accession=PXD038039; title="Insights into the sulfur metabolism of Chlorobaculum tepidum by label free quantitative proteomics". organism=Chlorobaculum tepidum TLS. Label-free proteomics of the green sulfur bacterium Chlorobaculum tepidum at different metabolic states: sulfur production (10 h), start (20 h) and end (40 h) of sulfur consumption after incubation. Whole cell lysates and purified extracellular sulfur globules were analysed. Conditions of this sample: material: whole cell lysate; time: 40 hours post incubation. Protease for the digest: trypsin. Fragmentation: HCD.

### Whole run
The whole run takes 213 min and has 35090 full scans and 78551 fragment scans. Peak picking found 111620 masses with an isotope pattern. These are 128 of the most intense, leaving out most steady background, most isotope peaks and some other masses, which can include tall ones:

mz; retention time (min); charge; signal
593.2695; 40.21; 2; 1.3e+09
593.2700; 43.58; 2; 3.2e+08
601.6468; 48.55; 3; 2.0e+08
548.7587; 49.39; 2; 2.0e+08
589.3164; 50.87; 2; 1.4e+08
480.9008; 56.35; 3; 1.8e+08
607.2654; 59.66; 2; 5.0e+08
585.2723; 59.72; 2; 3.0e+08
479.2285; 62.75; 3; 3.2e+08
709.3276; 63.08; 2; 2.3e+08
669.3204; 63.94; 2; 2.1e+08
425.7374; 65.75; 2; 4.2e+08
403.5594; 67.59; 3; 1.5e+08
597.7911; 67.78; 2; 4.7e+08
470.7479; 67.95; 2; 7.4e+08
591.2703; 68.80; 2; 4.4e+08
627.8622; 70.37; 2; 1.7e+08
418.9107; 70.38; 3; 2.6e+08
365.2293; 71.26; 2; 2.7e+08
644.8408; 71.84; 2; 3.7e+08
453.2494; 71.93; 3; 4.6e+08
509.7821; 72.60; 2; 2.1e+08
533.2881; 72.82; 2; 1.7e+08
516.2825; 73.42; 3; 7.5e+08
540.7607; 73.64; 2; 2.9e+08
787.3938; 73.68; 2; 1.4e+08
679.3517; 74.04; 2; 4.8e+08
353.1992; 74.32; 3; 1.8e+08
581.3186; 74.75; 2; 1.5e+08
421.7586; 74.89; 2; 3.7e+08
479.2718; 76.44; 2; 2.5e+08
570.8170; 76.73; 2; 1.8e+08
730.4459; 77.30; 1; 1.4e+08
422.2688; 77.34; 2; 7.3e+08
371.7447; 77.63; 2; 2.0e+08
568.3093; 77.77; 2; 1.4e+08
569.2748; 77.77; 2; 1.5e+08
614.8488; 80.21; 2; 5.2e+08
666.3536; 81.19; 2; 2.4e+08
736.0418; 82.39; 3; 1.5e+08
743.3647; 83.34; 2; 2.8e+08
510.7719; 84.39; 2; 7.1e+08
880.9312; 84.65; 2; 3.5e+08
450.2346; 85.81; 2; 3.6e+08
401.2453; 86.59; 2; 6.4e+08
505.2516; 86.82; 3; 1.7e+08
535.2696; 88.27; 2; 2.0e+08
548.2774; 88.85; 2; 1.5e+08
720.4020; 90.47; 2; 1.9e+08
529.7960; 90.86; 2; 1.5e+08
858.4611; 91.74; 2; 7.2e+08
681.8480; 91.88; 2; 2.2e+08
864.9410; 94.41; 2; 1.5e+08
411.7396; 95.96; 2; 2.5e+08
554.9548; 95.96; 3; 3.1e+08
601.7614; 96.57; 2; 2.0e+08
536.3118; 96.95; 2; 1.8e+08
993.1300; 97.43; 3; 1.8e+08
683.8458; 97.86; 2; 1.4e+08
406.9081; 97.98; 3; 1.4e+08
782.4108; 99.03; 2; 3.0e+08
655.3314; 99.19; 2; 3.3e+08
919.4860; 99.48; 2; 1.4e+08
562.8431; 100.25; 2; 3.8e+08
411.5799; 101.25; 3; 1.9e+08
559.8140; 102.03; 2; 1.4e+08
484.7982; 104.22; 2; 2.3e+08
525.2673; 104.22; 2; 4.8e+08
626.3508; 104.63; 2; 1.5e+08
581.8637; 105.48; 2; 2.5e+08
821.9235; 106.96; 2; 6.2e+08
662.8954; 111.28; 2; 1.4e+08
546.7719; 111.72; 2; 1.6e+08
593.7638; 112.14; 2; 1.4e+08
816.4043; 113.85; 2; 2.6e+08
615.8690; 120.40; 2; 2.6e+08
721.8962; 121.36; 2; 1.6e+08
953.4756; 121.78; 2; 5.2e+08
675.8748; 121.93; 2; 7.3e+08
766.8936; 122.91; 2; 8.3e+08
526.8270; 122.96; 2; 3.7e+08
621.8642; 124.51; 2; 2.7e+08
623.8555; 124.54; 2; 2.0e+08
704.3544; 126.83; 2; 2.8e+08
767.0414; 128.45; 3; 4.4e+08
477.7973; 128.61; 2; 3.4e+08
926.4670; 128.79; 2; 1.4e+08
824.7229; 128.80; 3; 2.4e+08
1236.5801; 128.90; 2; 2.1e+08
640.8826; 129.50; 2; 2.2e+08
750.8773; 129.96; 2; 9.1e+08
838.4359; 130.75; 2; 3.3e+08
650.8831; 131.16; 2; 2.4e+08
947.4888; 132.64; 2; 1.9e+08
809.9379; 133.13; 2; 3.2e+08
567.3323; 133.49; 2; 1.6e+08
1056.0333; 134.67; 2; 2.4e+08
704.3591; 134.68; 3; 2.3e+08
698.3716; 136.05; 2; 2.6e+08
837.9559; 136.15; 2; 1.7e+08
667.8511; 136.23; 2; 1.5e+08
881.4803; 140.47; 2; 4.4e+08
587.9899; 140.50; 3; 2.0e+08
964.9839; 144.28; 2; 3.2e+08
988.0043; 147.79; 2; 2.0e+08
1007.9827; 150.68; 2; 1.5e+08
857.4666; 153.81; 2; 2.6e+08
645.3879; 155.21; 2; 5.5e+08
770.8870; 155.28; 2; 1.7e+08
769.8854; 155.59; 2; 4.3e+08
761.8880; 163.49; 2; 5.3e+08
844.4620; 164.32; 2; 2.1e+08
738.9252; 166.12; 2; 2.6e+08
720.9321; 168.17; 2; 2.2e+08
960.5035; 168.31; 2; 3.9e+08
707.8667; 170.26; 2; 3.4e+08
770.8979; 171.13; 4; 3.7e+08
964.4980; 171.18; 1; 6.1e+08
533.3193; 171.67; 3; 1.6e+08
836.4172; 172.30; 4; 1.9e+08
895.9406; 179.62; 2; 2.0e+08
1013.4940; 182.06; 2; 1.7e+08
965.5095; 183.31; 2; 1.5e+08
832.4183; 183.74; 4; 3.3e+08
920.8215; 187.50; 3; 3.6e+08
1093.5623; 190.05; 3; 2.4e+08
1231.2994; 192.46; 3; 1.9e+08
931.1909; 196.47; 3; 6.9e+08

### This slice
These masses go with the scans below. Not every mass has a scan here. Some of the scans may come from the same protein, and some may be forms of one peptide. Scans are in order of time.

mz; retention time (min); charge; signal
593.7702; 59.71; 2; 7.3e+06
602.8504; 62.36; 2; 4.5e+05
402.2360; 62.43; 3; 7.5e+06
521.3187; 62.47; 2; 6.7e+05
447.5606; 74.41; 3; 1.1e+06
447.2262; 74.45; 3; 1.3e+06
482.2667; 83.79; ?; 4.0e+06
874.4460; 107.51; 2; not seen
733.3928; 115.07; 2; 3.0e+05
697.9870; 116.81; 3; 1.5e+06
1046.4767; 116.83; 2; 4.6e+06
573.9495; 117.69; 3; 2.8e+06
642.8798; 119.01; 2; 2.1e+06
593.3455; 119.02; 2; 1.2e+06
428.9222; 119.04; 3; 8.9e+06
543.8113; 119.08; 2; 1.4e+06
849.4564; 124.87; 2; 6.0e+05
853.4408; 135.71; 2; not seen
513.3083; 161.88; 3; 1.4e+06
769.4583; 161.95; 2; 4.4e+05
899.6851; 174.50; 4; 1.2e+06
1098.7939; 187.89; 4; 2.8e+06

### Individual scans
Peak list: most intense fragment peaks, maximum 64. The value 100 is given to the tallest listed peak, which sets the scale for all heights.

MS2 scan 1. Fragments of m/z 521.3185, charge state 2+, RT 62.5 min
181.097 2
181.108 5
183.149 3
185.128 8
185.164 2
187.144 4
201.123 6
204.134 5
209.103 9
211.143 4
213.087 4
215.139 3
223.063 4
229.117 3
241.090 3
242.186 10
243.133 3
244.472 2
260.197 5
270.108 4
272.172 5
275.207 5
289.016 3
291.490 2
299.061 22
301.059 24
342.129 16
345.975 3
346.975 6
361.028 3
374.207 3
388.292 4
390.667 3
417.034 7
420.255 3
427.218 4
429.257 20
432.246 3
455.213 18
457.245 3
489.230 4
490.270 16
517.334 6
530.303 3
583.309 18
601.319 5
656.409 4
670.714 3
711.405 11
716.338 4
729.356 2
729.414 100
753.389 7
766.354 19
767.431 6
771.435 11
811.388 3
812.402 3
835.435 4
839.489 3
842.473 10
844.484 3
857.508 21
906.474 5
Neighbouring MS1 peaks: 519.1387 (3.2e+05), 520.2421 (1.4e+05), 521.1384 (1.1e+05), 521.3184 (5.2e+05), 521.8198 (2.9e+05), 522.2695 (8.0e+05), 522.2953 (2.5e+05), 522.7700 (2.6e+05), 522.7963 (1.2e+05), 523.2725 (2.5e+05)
Assignment: ALKPDELKK
Certainty: 0.99
From: DsrK protein (dsrK, Q8KAC0)
What each peak is: b2 (185.13); y2 (275.21); internal-PDE (342.13); y3 (388.29); y7-H2O++ (420.26); y7++ (429.26); internal-PDEL (455.21); y4 (517.33); internal-PDELK (583.31); y6-H2O (711.41); y6 (729.41); b7 (767.43); y7 (857.51)

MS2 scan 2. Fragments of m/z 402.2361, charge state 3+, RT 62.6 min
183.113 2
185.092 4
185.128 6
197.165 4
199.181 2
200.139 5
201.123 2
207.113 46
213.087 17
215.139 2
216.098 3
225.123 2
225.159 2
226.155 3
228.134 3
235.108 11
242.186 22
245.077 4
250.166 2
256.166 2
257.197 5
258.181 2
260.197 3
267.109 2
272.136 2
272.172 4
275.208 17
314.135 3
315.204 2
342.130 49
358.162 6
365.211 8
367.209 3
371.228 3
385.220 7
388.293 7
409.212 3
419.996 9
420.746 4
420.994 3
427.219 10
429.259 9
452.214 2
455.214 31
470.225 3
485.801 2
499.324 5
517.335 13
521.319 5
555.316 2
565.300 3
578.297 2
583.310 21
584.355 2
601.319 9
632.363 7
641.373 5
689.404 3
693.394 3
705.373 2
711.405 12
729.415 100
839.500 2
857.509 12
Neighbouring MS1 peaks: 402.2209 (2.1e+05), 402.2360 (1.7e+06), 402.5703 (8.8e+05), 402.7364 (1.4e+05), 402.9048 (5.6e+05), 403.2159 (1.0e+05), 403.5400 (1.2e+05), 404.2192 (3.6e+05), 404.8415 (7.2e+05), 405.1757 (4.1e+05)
Against scan 1, the neutral mass is about 163.06 Da heavier. Recurring here: scan 1's y2, y3, y4, y6, y7 and y7++.
Assignment: YALKPDELKK
Certainty: 0.99
From: DsrK protein (dsrK, Q8KAC0)
What each peak is: internal-PD-CO (185.09); internal-AL (185.13); a2 (207.11); internal-PD (213.09); internal-KP (226.16); b2 (235.11); internal-LK (242.19); internal-DE (245.08); y4-H2O++ (250.17); y2-H2O (257.20); y2-NH3 (258.18); y2 (275.21); internal-PDE (342.13); internal-DEL (358.16); y6++ (365.21); internal-ELK (371.23); y3 (388.29); b7++ (409.21); y7-NH3++ (420.75); y7++ (429.26); internal-PDEL (455.21); internal-KPDE (470.23); y8++ (485.80); y4-H2O (499.32); y4 (517.34); y9++ (521.32); internal-PDELK (583.31); y5 (632.36); y6-H2O (711.41); y6 (729.42); y7-H2O (839.50); y7 (857.51)

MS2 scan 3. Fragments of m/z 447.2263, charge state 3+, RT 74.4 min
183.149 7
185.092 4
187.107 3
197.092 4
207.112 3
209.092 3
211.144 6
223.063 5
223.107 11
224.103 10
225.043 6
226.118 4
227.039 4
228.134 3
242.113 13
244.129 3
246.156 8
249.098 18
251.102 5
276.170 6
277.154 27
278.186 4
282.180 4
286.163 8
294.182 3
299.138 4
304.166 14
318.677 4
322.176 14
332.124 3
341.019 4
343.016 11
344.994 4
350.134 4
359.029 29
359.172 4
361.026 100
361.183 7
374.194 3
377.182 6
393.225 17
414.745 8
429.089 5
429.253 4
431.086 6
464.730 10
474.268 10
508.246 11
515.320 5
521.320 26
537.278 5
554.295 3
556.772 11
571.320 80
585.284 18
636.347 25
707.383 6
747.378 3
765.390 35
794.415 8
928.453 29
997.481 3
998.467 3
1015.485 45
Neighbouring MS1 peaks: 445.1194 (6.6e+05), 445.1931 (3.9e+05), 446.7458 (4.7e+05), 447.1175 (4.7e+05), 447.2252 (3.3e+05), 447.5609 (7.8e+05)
Assignment: GIGPSYEDKFAR
Certainty: 0.99
From: Adenylosuccinate synthetase (purA, Q8KAK6)
What each peak is: internal-GPS-H2O (224.10); b3 (228.13); internal-GPS (242.11); y2 (246.16); y5++ (318.68); y6-H2O++ (374.19); y3 (393.23); y7++ (464.73); y8++ (508.25); y4 (521.32); y9++ (556.77); y10++ (585.28); y5 (636.35); y6-H2O (747.38); y6 (765.39); y7 (928.45); y8-H2O (997.48); y8-NH3 (998.47); y8 (1015.49)

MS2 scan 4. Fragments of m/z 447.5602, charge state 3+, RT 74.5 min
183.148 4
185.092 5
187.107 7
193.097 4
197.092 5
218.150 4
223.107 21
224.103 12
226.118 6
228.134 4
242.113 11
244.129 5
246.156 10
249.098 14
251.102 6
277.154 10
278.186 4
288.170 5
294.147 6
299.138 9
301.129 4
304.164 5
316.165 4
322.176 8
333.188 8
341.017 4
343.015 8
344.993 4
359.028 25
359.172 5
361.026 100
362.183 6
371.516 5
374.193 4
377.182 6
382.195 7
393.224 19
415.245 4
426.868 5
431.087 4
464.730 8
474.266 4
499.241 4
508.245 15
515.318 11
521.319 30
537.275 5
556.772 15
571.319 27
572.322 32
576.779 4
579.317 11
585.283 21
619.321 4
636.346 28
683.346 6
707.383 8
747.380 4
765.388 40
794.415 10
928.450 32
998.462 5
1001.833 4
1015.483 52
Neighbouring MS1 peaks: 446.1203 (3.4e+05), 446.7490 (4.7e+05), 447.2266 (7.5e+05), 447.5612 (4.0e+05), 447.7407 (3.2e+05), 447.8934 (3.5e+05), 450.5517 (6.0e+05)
Assignment: GIGPSYEDKFAR selected as M+1
Certainty: 0.99
From: Adenylosuccinate synthetase (purA, Q8KAK6)
What each peak is: internal-GPS-H2O (224.10); b3 (228.13); internal-GPS (242.11); y2 (246.16); y9+++ (371.52); y6-H2O++ (374.19); y3 (393.22); y7++ (464.73); y8-H2O++ (499.24); y8++ (508.25); y4 (521.32); y9++ (556.77); y10++ (585.28); y5-NH3 (619.32); y5 (636.35); y6-H2O (747.38); y6 (765.39); y7 (928.45); y8-NH3 (998.46); y8 (1015.48)

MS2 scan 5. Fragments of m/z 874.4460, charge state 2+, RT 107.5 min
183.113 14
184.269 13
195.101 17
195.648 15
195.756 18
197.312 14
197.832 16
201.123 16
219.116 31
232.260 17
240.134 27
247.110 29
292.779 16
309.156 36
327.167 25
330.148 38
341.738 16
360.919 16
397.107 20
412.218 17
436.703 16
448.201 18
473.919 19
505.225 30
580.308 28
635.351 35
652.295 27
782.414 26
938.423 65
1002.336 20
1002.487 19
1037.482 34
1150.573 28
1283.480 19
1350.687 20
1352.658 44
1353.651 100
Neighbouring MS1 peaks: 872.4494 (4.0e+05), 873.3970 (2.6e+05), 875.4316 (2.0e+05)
Assignment: PAASATVLVGTQFGDEGK
Certainty: 0.99
From: Adenylosuccinate synthetase (purA, Q8KAK6)
What each peak is: b3 (240.13); b4-H2O (309.16); b4 (327.17); y4 (448.20); y5 (505.23); b7-H2O (580.31); y6 (652.30); y9 (938.42); y10 (1037.48); y11 (1150.57); y13 (1350.69)

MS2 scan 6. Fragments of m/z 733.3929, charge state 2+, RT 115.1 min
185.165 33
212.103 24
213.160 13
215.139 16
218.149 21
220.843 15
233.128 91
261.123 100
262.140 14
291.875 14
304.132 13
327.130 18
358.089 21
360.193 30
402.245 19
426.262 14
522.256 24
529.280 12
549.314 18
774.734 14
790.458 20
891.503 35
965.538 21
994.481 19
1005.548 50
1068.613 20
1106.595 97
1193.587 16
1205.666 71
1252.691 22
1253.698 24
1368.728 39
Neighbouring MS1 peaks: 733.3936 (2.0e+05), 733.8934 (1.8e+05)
Assignment: PYVTNTQLFLNR
Certainty: 0.99
From: Adenylosuccinate synthetase (purA, Q8KAK6)
What each peak is: a2 (233.13); b2 (261.12); b3 (360.19); y3 (402.25); y4 (549.31); y6 (790.46); y7 (891.50); y8 (1005.55); y9 (1106.60); y10 (1205.67); y11 (1368.73)

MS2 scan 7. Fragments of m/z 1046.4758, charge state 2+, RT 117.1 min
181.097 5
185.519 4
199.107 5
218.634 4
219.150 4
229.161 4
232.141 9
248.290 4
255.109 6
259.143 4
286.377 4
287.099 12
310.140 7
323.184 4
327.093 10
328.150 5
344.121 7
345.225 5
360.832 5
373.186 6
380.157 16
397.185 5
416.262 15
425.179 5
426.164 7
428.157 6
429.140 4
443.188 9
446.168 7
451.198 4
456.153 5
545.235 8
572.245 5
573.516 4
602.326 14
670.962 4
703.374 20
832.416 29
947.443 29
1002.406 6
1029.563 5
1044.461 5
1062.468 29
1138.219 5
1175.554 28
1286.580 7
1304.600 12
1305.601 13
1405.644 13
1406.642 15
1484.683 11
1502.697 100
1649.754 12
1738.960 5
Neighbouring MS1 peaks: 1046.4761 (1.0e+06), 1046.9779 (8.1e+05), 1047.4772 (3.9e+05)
Assignment: VGNGDFPTELDDETGEALGR
Certainty: 0.99
From: Adenylosuccinate synthetase (purA, Q8KAK6)
What each peak is: internal-PT-H2O (181.10); internal-PT (199.11); y2 (232.14); internal-NGD (287.10); internal-PTE-H2O (310.14); internal-PTE (328.15); internal-GNGD (344.12); y3 (345.23); y4 (416.26); b5-H2O (425.18); b5-NH3 (426.16); b5 (443.19); b6-H2O (572.25); y6 (602.33); y7 (703.37); y8 (832.42); y9 (947.44); y10-H2O (1044.46); y10 (1062.47); y11 (1175.55); y12-H2O (1286.58); y12 (1304.60); y12 isotope (1305.60); y13 (1405.64); y13 isotope (1406.64); y14-H2O (1484.68); y14 (1502.70); y15 (1649.75)

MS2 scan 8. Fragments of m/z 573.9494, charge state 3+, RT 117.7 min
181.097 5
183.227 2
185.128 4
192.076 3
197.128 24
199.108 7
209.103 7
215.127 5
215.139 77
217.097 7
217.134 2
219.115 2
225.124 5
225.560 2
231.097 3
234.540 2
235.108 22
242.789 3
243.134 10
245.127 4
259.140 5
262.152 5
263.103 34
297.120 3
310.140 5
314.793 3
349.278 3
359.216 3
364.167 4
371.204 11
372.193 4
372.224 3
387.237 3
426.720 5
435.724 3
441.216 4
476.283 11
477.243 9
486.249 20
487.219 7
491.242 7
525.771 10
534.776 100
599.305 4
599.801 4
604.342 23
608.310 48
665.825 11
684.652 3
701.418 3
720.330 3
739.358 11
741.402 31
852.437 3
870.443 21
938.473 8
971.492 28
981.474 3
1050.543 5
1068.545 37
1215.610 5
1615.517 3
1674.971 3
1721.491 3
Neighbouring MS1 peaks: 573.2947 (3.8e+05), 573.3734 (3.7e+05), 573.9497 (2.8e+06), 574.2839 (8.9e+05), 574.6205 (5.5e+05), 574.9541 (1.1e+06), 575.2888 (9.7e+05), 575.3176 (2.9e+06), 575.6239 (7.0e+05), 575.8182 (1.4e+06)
Assignment: EIFDFPTEHQTLSR
Certainty: 0.99
From: Adenylosuccinate synthetase (purA, Q8KAK6)
What each peak is: internal-PT-H2O (181.10); internal-PT (199.11); a2 (215.14); b2-H2O (225.12); internal-TE (231.10); internal-FD-CO (235.11); b2 (243.13); y2-NH3 (245.13); y2 (262.15); internal-FD (263.10); y6++ (371.20); b3-H2O (372.19); y7-H2O++ (426.72); y7++ (435.72); y4 (476.28); y8-H2O++ (477.24); y8++ (486.25); b4-H2O (487.22); y9-H2O++ (525.77); y9++ (534.78); y10-H2O++ (599.31); y10-NH3++ (599.80); y5 (604.34); y10++ (608.31); y11++ (665.83); y12++ (739.36); y6 (741.40); y7-H2O (852.44); y7 (870.44); y8 (971.49); y9-H2O (1050.54); y9 (1068.55); y10 (1215.61)

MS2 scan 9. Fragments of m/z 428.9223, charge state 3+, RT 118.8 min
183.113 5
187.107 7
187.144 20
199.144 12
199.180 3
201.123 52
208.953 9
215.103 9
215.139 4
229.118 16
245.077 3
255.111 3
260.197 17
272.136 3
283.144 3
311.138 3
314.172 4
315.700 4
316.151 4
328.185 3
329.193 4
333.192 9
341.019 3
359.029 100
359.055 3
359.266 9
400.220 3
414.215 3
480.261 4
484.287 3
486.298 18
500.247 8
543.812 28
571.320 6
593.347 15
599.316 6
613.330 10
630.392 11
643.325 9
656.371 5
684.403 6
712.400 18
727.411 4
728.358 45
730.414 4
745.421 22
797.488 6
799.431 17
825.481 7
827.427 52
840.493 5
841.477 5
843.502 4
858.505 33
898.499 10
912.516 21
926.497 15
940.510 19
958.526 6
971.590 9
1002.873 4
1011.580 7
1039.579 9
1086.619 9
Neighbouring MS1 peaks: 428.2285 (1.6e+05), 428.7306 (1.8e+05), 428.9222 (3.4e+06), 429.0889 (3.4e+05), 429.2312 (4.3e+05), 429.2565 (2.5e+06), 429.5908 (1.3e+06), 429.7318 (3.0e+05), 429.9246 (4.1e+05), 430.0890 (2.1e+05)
Assignment: VVDLLDRDVLK
Certainty: 0.99
From: Adenylosuccinate synthetase (purA, Q8KAK6)
What each peak is: b2 (199.14); y2 (260.20); b3 (314.17); y5++ (315.70); internal-VDL (328.19); y3 (359.27); internal-RDVL (484.29); y8++ (486.30); internal-LDRD (500.25); y9++ (543.81); y10++ (593.35); y5 (630.39); y6-H2O (727.41); y6 (745.42); y7-H2O (840.49); y7-NH3 (841.48); y7 (858.51); a8 (898.50); b8 (926.50); y8 (971.59); y9 (1086.62)

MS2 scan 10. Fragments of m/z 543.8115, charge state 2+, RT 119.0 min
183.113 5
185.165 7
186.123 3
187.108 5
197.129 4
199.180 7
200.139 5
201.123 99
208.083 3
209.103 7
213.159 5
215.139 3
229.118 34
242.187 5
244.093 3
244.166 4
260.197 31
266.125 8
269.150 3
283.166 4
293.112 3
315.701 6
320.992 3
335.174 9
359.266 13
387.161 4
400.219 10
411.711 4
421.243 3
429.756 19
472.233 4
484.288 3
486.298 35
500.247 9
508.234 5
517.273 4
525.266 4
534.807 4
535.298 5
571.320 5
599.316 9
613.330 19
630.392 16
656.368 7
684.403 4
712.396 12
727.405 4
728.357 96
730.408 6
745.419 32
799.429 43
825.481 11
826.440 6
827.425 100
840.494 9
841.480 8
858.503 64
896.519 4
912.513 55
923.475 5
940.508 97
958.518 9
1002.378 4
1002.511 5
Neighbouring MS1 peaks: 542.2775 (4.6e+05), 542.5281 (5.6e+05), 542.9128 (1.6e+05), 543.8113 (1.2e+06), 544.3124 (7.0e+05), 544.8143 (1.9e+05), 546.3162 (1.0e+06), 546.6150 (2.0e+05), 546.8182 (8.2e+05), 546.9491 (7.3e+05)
Relative to scan 9, this peptide measures about 198.14 Da lighter. Recurring here: scan 9's y2, y3, y5, y5++, y6, y7 and y8++. Moved by the same mass: scan 9's b8 to 728.36 (b6 here).
Assignment: DLLDRDVLK
Certainty: 0.99
From: Adenylosuccinate synthetase (purA, Q8KAK6)
What each peak is: internal-VL-CO (185.17); a2 (201.12); internal-VL (213.16); b2 (229.12); y2-H2O (242.19); y2 (260.20); y5++ (315.70); y3 (359.27); internal-DRD (387.16); y7-NH3++ (421.24); y7++ (429.76); internal-RDVL (484.29); y8++ (486.30); internal-LDRD (500.25); prec-H2O++ (534.81); prec-NH3++ (535.30); b5 (613.33); y5 (630.39); y6-H2O (727.41); b6 (728.36); y6 (745.42); a7 (799.43); b7 (827.43); y7-H2O (840.49); y7-NH3 (841.48); y7 (858.50); a8 (912.51); b8-NH3 (923.48); b8 (940.51)

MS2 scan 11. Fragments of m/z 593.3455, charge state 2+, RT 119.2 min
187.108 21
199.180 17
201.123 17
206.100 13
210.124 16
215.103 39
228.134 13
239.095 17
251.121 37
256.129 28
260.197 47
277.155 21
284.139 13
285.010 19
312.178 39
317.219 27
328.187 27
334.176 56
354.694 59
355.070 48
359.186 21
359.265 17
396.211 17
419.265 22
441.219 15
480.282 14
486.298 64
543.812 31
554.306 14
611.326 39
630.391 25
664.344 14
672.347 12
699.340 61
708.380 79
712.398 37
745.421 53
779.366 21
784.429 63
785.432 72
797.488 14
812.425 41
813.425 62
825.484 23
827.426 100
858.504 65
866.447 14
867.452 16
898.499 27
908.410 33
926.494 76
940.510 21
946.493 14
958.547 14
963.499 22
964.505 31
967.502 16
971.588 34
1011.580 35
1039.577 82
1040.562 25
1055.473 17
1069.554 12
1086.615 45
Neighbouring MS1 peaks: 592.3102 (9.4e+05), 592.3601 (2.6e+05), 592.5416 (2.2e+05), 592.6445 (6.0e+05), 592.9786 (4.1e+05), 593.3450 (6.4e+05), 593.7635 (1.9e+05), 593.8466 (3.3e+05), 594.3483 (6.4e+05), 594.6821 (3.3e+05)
Against scan 10, the neutral mass is about 99.07 Da heavier. Shared peaks include scan 10's y2, y3, y5, y6, y7 and y8++. Moved by the same mass: that scan's b2 to 328.19 (b3 here), b5 to 712.40 (b6 here), b6 to 827.43 (b7 here), b7 to 926.49 (b8 here), b8 to 1039.58 (b9 here).
Assignment: VDLLDRDVLK
Certainty: 0.99
From: Adenylosuccinate synthetase (purA, Q8KAK6)
What each peak is: a2 (187.11); b2 (215.10); y2 (260.20); b3 (328.19); y3 (359.27); y8++ (486.30); y9++ (543.81); y5 (630.39); b6 (712.40); y6 (745.42); b7 (827.43); y7 (858.50); a8 (898.50); b8 (926.49); y8 (971.59); a9 (1011.58); b9 (1039.58); y9 (1086.62)

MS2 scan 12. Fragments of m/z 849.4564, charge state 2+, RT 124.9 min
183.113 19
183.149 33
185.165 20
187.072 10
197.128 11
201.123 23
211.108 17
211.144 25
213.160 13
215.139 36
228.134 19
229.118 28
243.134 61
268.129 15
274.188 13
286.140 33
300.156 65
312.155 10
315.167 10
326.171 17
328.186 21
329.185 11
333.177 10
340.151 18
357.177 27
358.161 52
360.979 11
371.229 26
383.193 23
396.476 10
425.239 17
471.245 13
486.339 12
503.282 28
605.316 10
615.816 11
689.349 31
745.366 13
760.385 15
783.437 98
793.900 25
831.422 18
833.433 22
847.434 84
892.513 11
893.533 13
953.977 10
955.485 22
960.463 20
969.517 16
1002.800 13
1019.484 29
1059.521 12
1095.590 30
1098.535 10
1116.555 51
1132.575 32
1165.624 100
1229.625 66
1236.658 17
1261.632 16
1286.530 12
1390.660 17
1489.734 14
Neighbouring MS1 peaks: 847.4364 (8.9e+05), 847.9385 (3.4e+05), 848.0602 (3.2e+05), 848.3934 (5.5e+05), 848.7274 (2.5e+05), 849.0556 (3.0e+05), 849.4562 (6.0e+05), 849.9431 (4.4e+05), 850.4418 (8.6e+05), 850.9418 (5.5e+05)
Assignment: LVDYLSDKYDIVVR
Certainty: 0.90
From: Adenylosuccinate synthetase (purA, Q8KAK6)
What each peak is: a2 (185.17); b2 (213.16); y2 (274.19); b3 (328.19); y4 (486.34); y7 (892.51)
Likely interfering peptide: IEGVAPLGDPVEM[Oxidation]TVR (2+), giving b2 (243.13); b3 (300.16); y7 (847.43); y9 (1019.48); y11 (1229.63)

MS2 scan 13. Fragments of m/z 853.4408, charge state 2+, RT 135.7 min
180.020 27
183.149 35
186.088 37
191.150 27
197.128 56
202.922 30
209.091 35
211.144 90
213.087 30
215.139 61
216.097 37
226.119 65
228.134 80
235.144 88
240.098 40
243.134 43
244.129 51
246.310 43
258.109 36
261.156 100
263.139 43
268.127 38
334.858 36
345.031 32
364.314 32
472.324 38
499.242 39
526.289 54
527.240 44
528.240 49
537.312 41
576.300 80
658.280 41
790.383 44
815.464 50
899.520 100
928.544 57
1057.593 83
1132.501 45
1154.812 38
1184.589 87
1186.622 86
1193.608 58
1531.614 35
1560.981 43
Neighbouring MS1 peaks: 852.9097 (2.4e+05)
Assignment: VYEQEEIDVEAIIR
Certainty: 0.90
From: Adenylosuccinate synthetase (purA, Q8KAK6)
What each peak is: a2 (235.14); b2 (263.14); y4 (472.32); y7 (815.46); y8 (928.54); y9 (1057.59); y10 (1186.62)

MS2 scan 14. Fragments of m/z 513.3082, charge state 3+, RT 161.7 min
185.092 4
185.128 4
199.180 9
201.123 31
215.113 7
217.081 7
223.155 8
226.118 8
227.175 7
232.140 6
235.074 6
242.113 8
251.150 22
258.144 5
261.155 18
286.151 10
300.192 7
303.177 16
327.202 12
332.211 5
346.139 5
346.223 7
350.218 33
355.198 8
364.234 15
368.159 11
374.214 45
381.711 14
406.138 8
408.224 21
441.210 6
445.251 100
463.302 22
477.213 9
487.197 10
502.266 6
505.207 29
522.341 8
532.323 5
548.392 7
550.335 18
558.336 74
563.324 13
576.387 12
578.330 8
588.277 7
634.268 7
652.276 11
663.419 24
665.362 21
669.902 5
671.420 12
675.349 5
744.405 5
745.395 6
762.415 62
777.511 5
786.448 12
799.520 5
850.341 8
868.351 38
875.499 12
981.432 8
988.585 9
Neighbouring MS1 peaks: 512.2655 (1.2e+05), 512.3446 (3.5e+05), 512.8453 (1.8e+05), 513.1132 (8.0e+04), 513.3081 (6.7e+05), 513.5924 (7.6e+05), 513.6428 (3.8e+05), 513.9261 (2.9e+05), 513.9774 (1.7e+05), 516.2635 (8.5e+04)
Assignment: TVVLHLIPSGIFNK
Certainty: 0.99
From: Adenylosuccinate synthetase (purA, Q8KAK6)
What each peak is: b2 (201.12); internal-PSG (242.11); internal-SGI (258.14); y2 (261.16); b3 (300.19); b6++ (332.21); internal-VLH (350.22); internal-IPSG (355.20); internal-LHL (364.23); y7++ (381.71); y3 (408.22); internal-VLHL (463.30); internal-PSGIF (502.27); a5 (522.34); b5-H2O (532.32); b5 (550.34); y10++ (563.32); y5 (578.33); b6 (663.42); y6 (665.36); y7-H2O (744.41); y7-NH3 (745.40); y7 (762.42); y8 (875.50); y9 (988.59)
Likely interfering peptide: M[Oxidation]SGGGVFTDILAAAGR (3+), giving y2 (232.14); b2 (235.07); y3 (303.18); y4 (374.21); b5 (406.14); y5 (445.25); b6 (505.21); y6 (558.34); b7 (652.28); y7 (671.42); y8 (786.45); b9 (868.35); b10 (981.43)

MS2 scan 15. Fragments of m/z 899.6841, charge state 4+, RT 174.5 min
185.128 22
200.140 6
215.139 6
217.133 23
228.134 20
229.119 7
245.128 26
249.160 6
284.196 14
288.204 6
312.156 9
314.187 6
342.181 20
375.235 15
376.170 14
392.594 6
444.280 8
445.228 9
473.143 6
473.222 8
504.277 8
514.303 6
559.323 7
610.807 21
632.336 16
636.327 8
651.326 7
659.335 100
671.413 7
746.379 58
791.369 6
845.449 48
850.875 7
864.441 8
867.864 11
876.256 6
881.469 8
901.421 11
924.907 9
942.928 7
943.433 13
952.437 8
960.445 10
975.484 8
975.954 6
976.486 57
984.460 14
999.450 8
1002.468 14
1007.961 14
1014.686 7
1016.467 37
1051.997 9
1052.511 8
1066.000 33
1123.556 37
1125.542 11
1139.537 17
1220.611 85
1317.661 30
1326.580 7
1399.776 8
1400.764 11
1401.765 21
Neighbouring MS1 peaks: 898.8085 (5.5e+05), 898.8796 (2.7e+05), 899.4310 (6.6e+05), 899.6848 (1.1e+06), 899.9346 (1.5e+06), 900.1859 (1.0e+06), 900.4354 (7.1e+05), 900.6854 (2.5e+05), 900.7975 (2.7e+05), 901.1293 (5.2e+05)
Assignment: no reliable match
Several fragments fit a peptide of similar m/z: ALINFM[Oxidation]LDTHSANHGYTEVFPPFMVNQESLR (4+), giving b2 (185.13); y2 (288.20); y3 (375.24); y4 (504.28); b5 (559.32); y5 (632.34); y6 (746.38); y7 (845.45); y8 (976.49); y9 (1123.56); y10 (1220.61); y11 (1317.66)

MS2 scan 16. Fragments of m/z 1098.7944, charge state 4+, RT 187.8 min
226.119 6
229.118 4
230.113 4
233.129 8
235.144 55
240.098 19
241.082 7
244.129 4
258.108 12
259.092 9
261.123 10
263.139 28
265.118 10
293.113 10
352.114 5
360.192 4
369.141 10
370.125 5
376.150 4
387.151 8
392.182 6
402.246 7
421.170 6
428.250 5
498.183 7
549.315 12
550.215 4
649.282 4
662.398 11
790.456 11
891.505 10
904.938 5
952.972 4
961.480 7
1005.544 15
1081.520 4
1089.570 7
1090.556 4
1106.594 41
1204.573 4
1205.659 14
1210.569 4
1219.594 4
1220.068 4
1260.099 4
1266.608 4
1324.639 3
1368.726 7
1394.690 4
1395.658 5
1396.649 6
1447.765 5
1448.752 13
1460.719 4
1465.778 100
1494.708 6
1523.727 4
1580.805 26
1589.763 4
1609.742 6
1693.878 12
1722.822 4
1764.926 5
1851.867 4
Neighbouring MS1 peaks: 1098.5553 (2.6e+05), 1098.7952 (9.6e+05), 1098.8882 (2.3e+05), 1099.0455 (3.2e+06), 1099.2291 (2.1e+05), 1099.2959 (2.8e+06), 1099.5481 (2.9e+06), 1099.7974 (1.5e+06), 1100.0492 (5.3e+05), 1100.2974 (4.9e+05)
Relative to scan 6, this peptide measures about 2926.38 Da heavier. The peaks in common include that scan's y3, y4, y6, y7, y8, y9, y10 and y11.
Assignment: VYEQEEIDVEAIIREYEEFDKAIDPYVTNTQLFLNR
Certainty: 0.90
From: Adenylosuccinate synthetase (purA, Q8KAK6)
What each peak is: internal-ID (229.12); internal-TQ (230.11); internal-PY-CO (233.13); a2 (235.14); internal-EQ-H2O (240.10); internal-EE-H2O (241.08); internal-DK (244.13); internal-EQ (258.11); internal-EE (259.09); internal-PY (261.12); b2 (263.14); internal-YE-CO (265.12); internal-YE (293.11); internal-PYV (360.19); internal-EQE-H2O (369.14); internal-DPY (376.15); internal-EQE (387.15); b3 (392.18); y3 (402.25); internal-YEQ (421.17); internal-DKAI (428.25); y4 (549.32); internal-YEQE (550.22); b5 (649.28); y5 (662.40); y6 (790.46); y7 (891.51); y8 (1005.54); y9-NH3 (1089.57); y9 (1106.59); y10 (1205.66); y11 (1368.73); y12-H2O (1447.77); y12-NH3 (1448.75); y12 (1465.78); y13 (1580.81); y14 (1693.88); y15 (1764.93)

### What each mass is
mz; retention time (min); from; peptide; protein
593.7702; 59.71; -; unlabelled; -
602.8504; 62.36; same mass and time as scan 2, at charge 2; YALKPDELKK; dsrK
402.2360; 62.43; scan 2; YALKPDELKK; dsrK
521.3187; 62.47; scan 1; ALKPDELKK; dsrK
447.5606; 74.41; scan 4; GIGPSYEDKFAR selected as M+1; purA
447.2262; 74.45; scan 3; GIGPSYEDKFAR; purA
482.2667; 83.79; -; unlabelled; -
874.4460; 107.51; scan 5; PAASATVLVGTQFGDEGK; purA
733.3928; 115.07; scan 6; PYVTNTQLFLNR; purA
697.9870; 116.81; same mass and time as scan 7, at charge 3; VGNGDFPTELDDETGEALGR; purA
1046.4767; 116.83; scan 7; VGNGDFPTELDDETGEALGR; purA
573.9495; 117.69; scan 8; EIFDFPTEHQTLSR; purA
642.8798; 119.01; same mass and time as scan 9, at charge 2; VVDLLDRDVLK; purA
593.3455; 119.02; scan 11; VDLLDRDVLK; purA
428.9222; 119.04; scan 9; VVDLLDRDVLK; purA
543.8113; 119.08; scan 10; DLLDRDVLK; purA
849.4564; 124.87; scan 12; LVDYLSDKYDIVVR; purA
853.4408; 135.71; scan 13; VYEQEEIDVEAIIR; purA
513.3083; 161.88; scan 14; TVVLHLIPSGIFNK; purA
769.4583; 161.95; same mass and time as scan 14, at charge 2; TVVLHLIPSGIFNK; purA
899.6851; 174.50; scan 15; unlabelled; -
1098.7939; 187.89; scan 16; VYEQEEIDVEAIIREYEEFDKAIDPYVTNTQLFLNR; purA

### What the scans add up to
- Scans 1 and 2: 2 peptides of DsrK protein (dsrK, Q8KAC0). These scans cover residues 5-14 of its 550 residues.
- Scans 3, 4, 5, 6, 7, 8, 9, 10, 11, 12, 13, 14 and 16: 12 peptides of Adenylosuccinate synthetase (purA, Q8KAK6). These scans cover residues 9-26, 29-42, 59-72, 143-154, 159-169, 186-221, 284-303 and 364-377 of its 435 residues.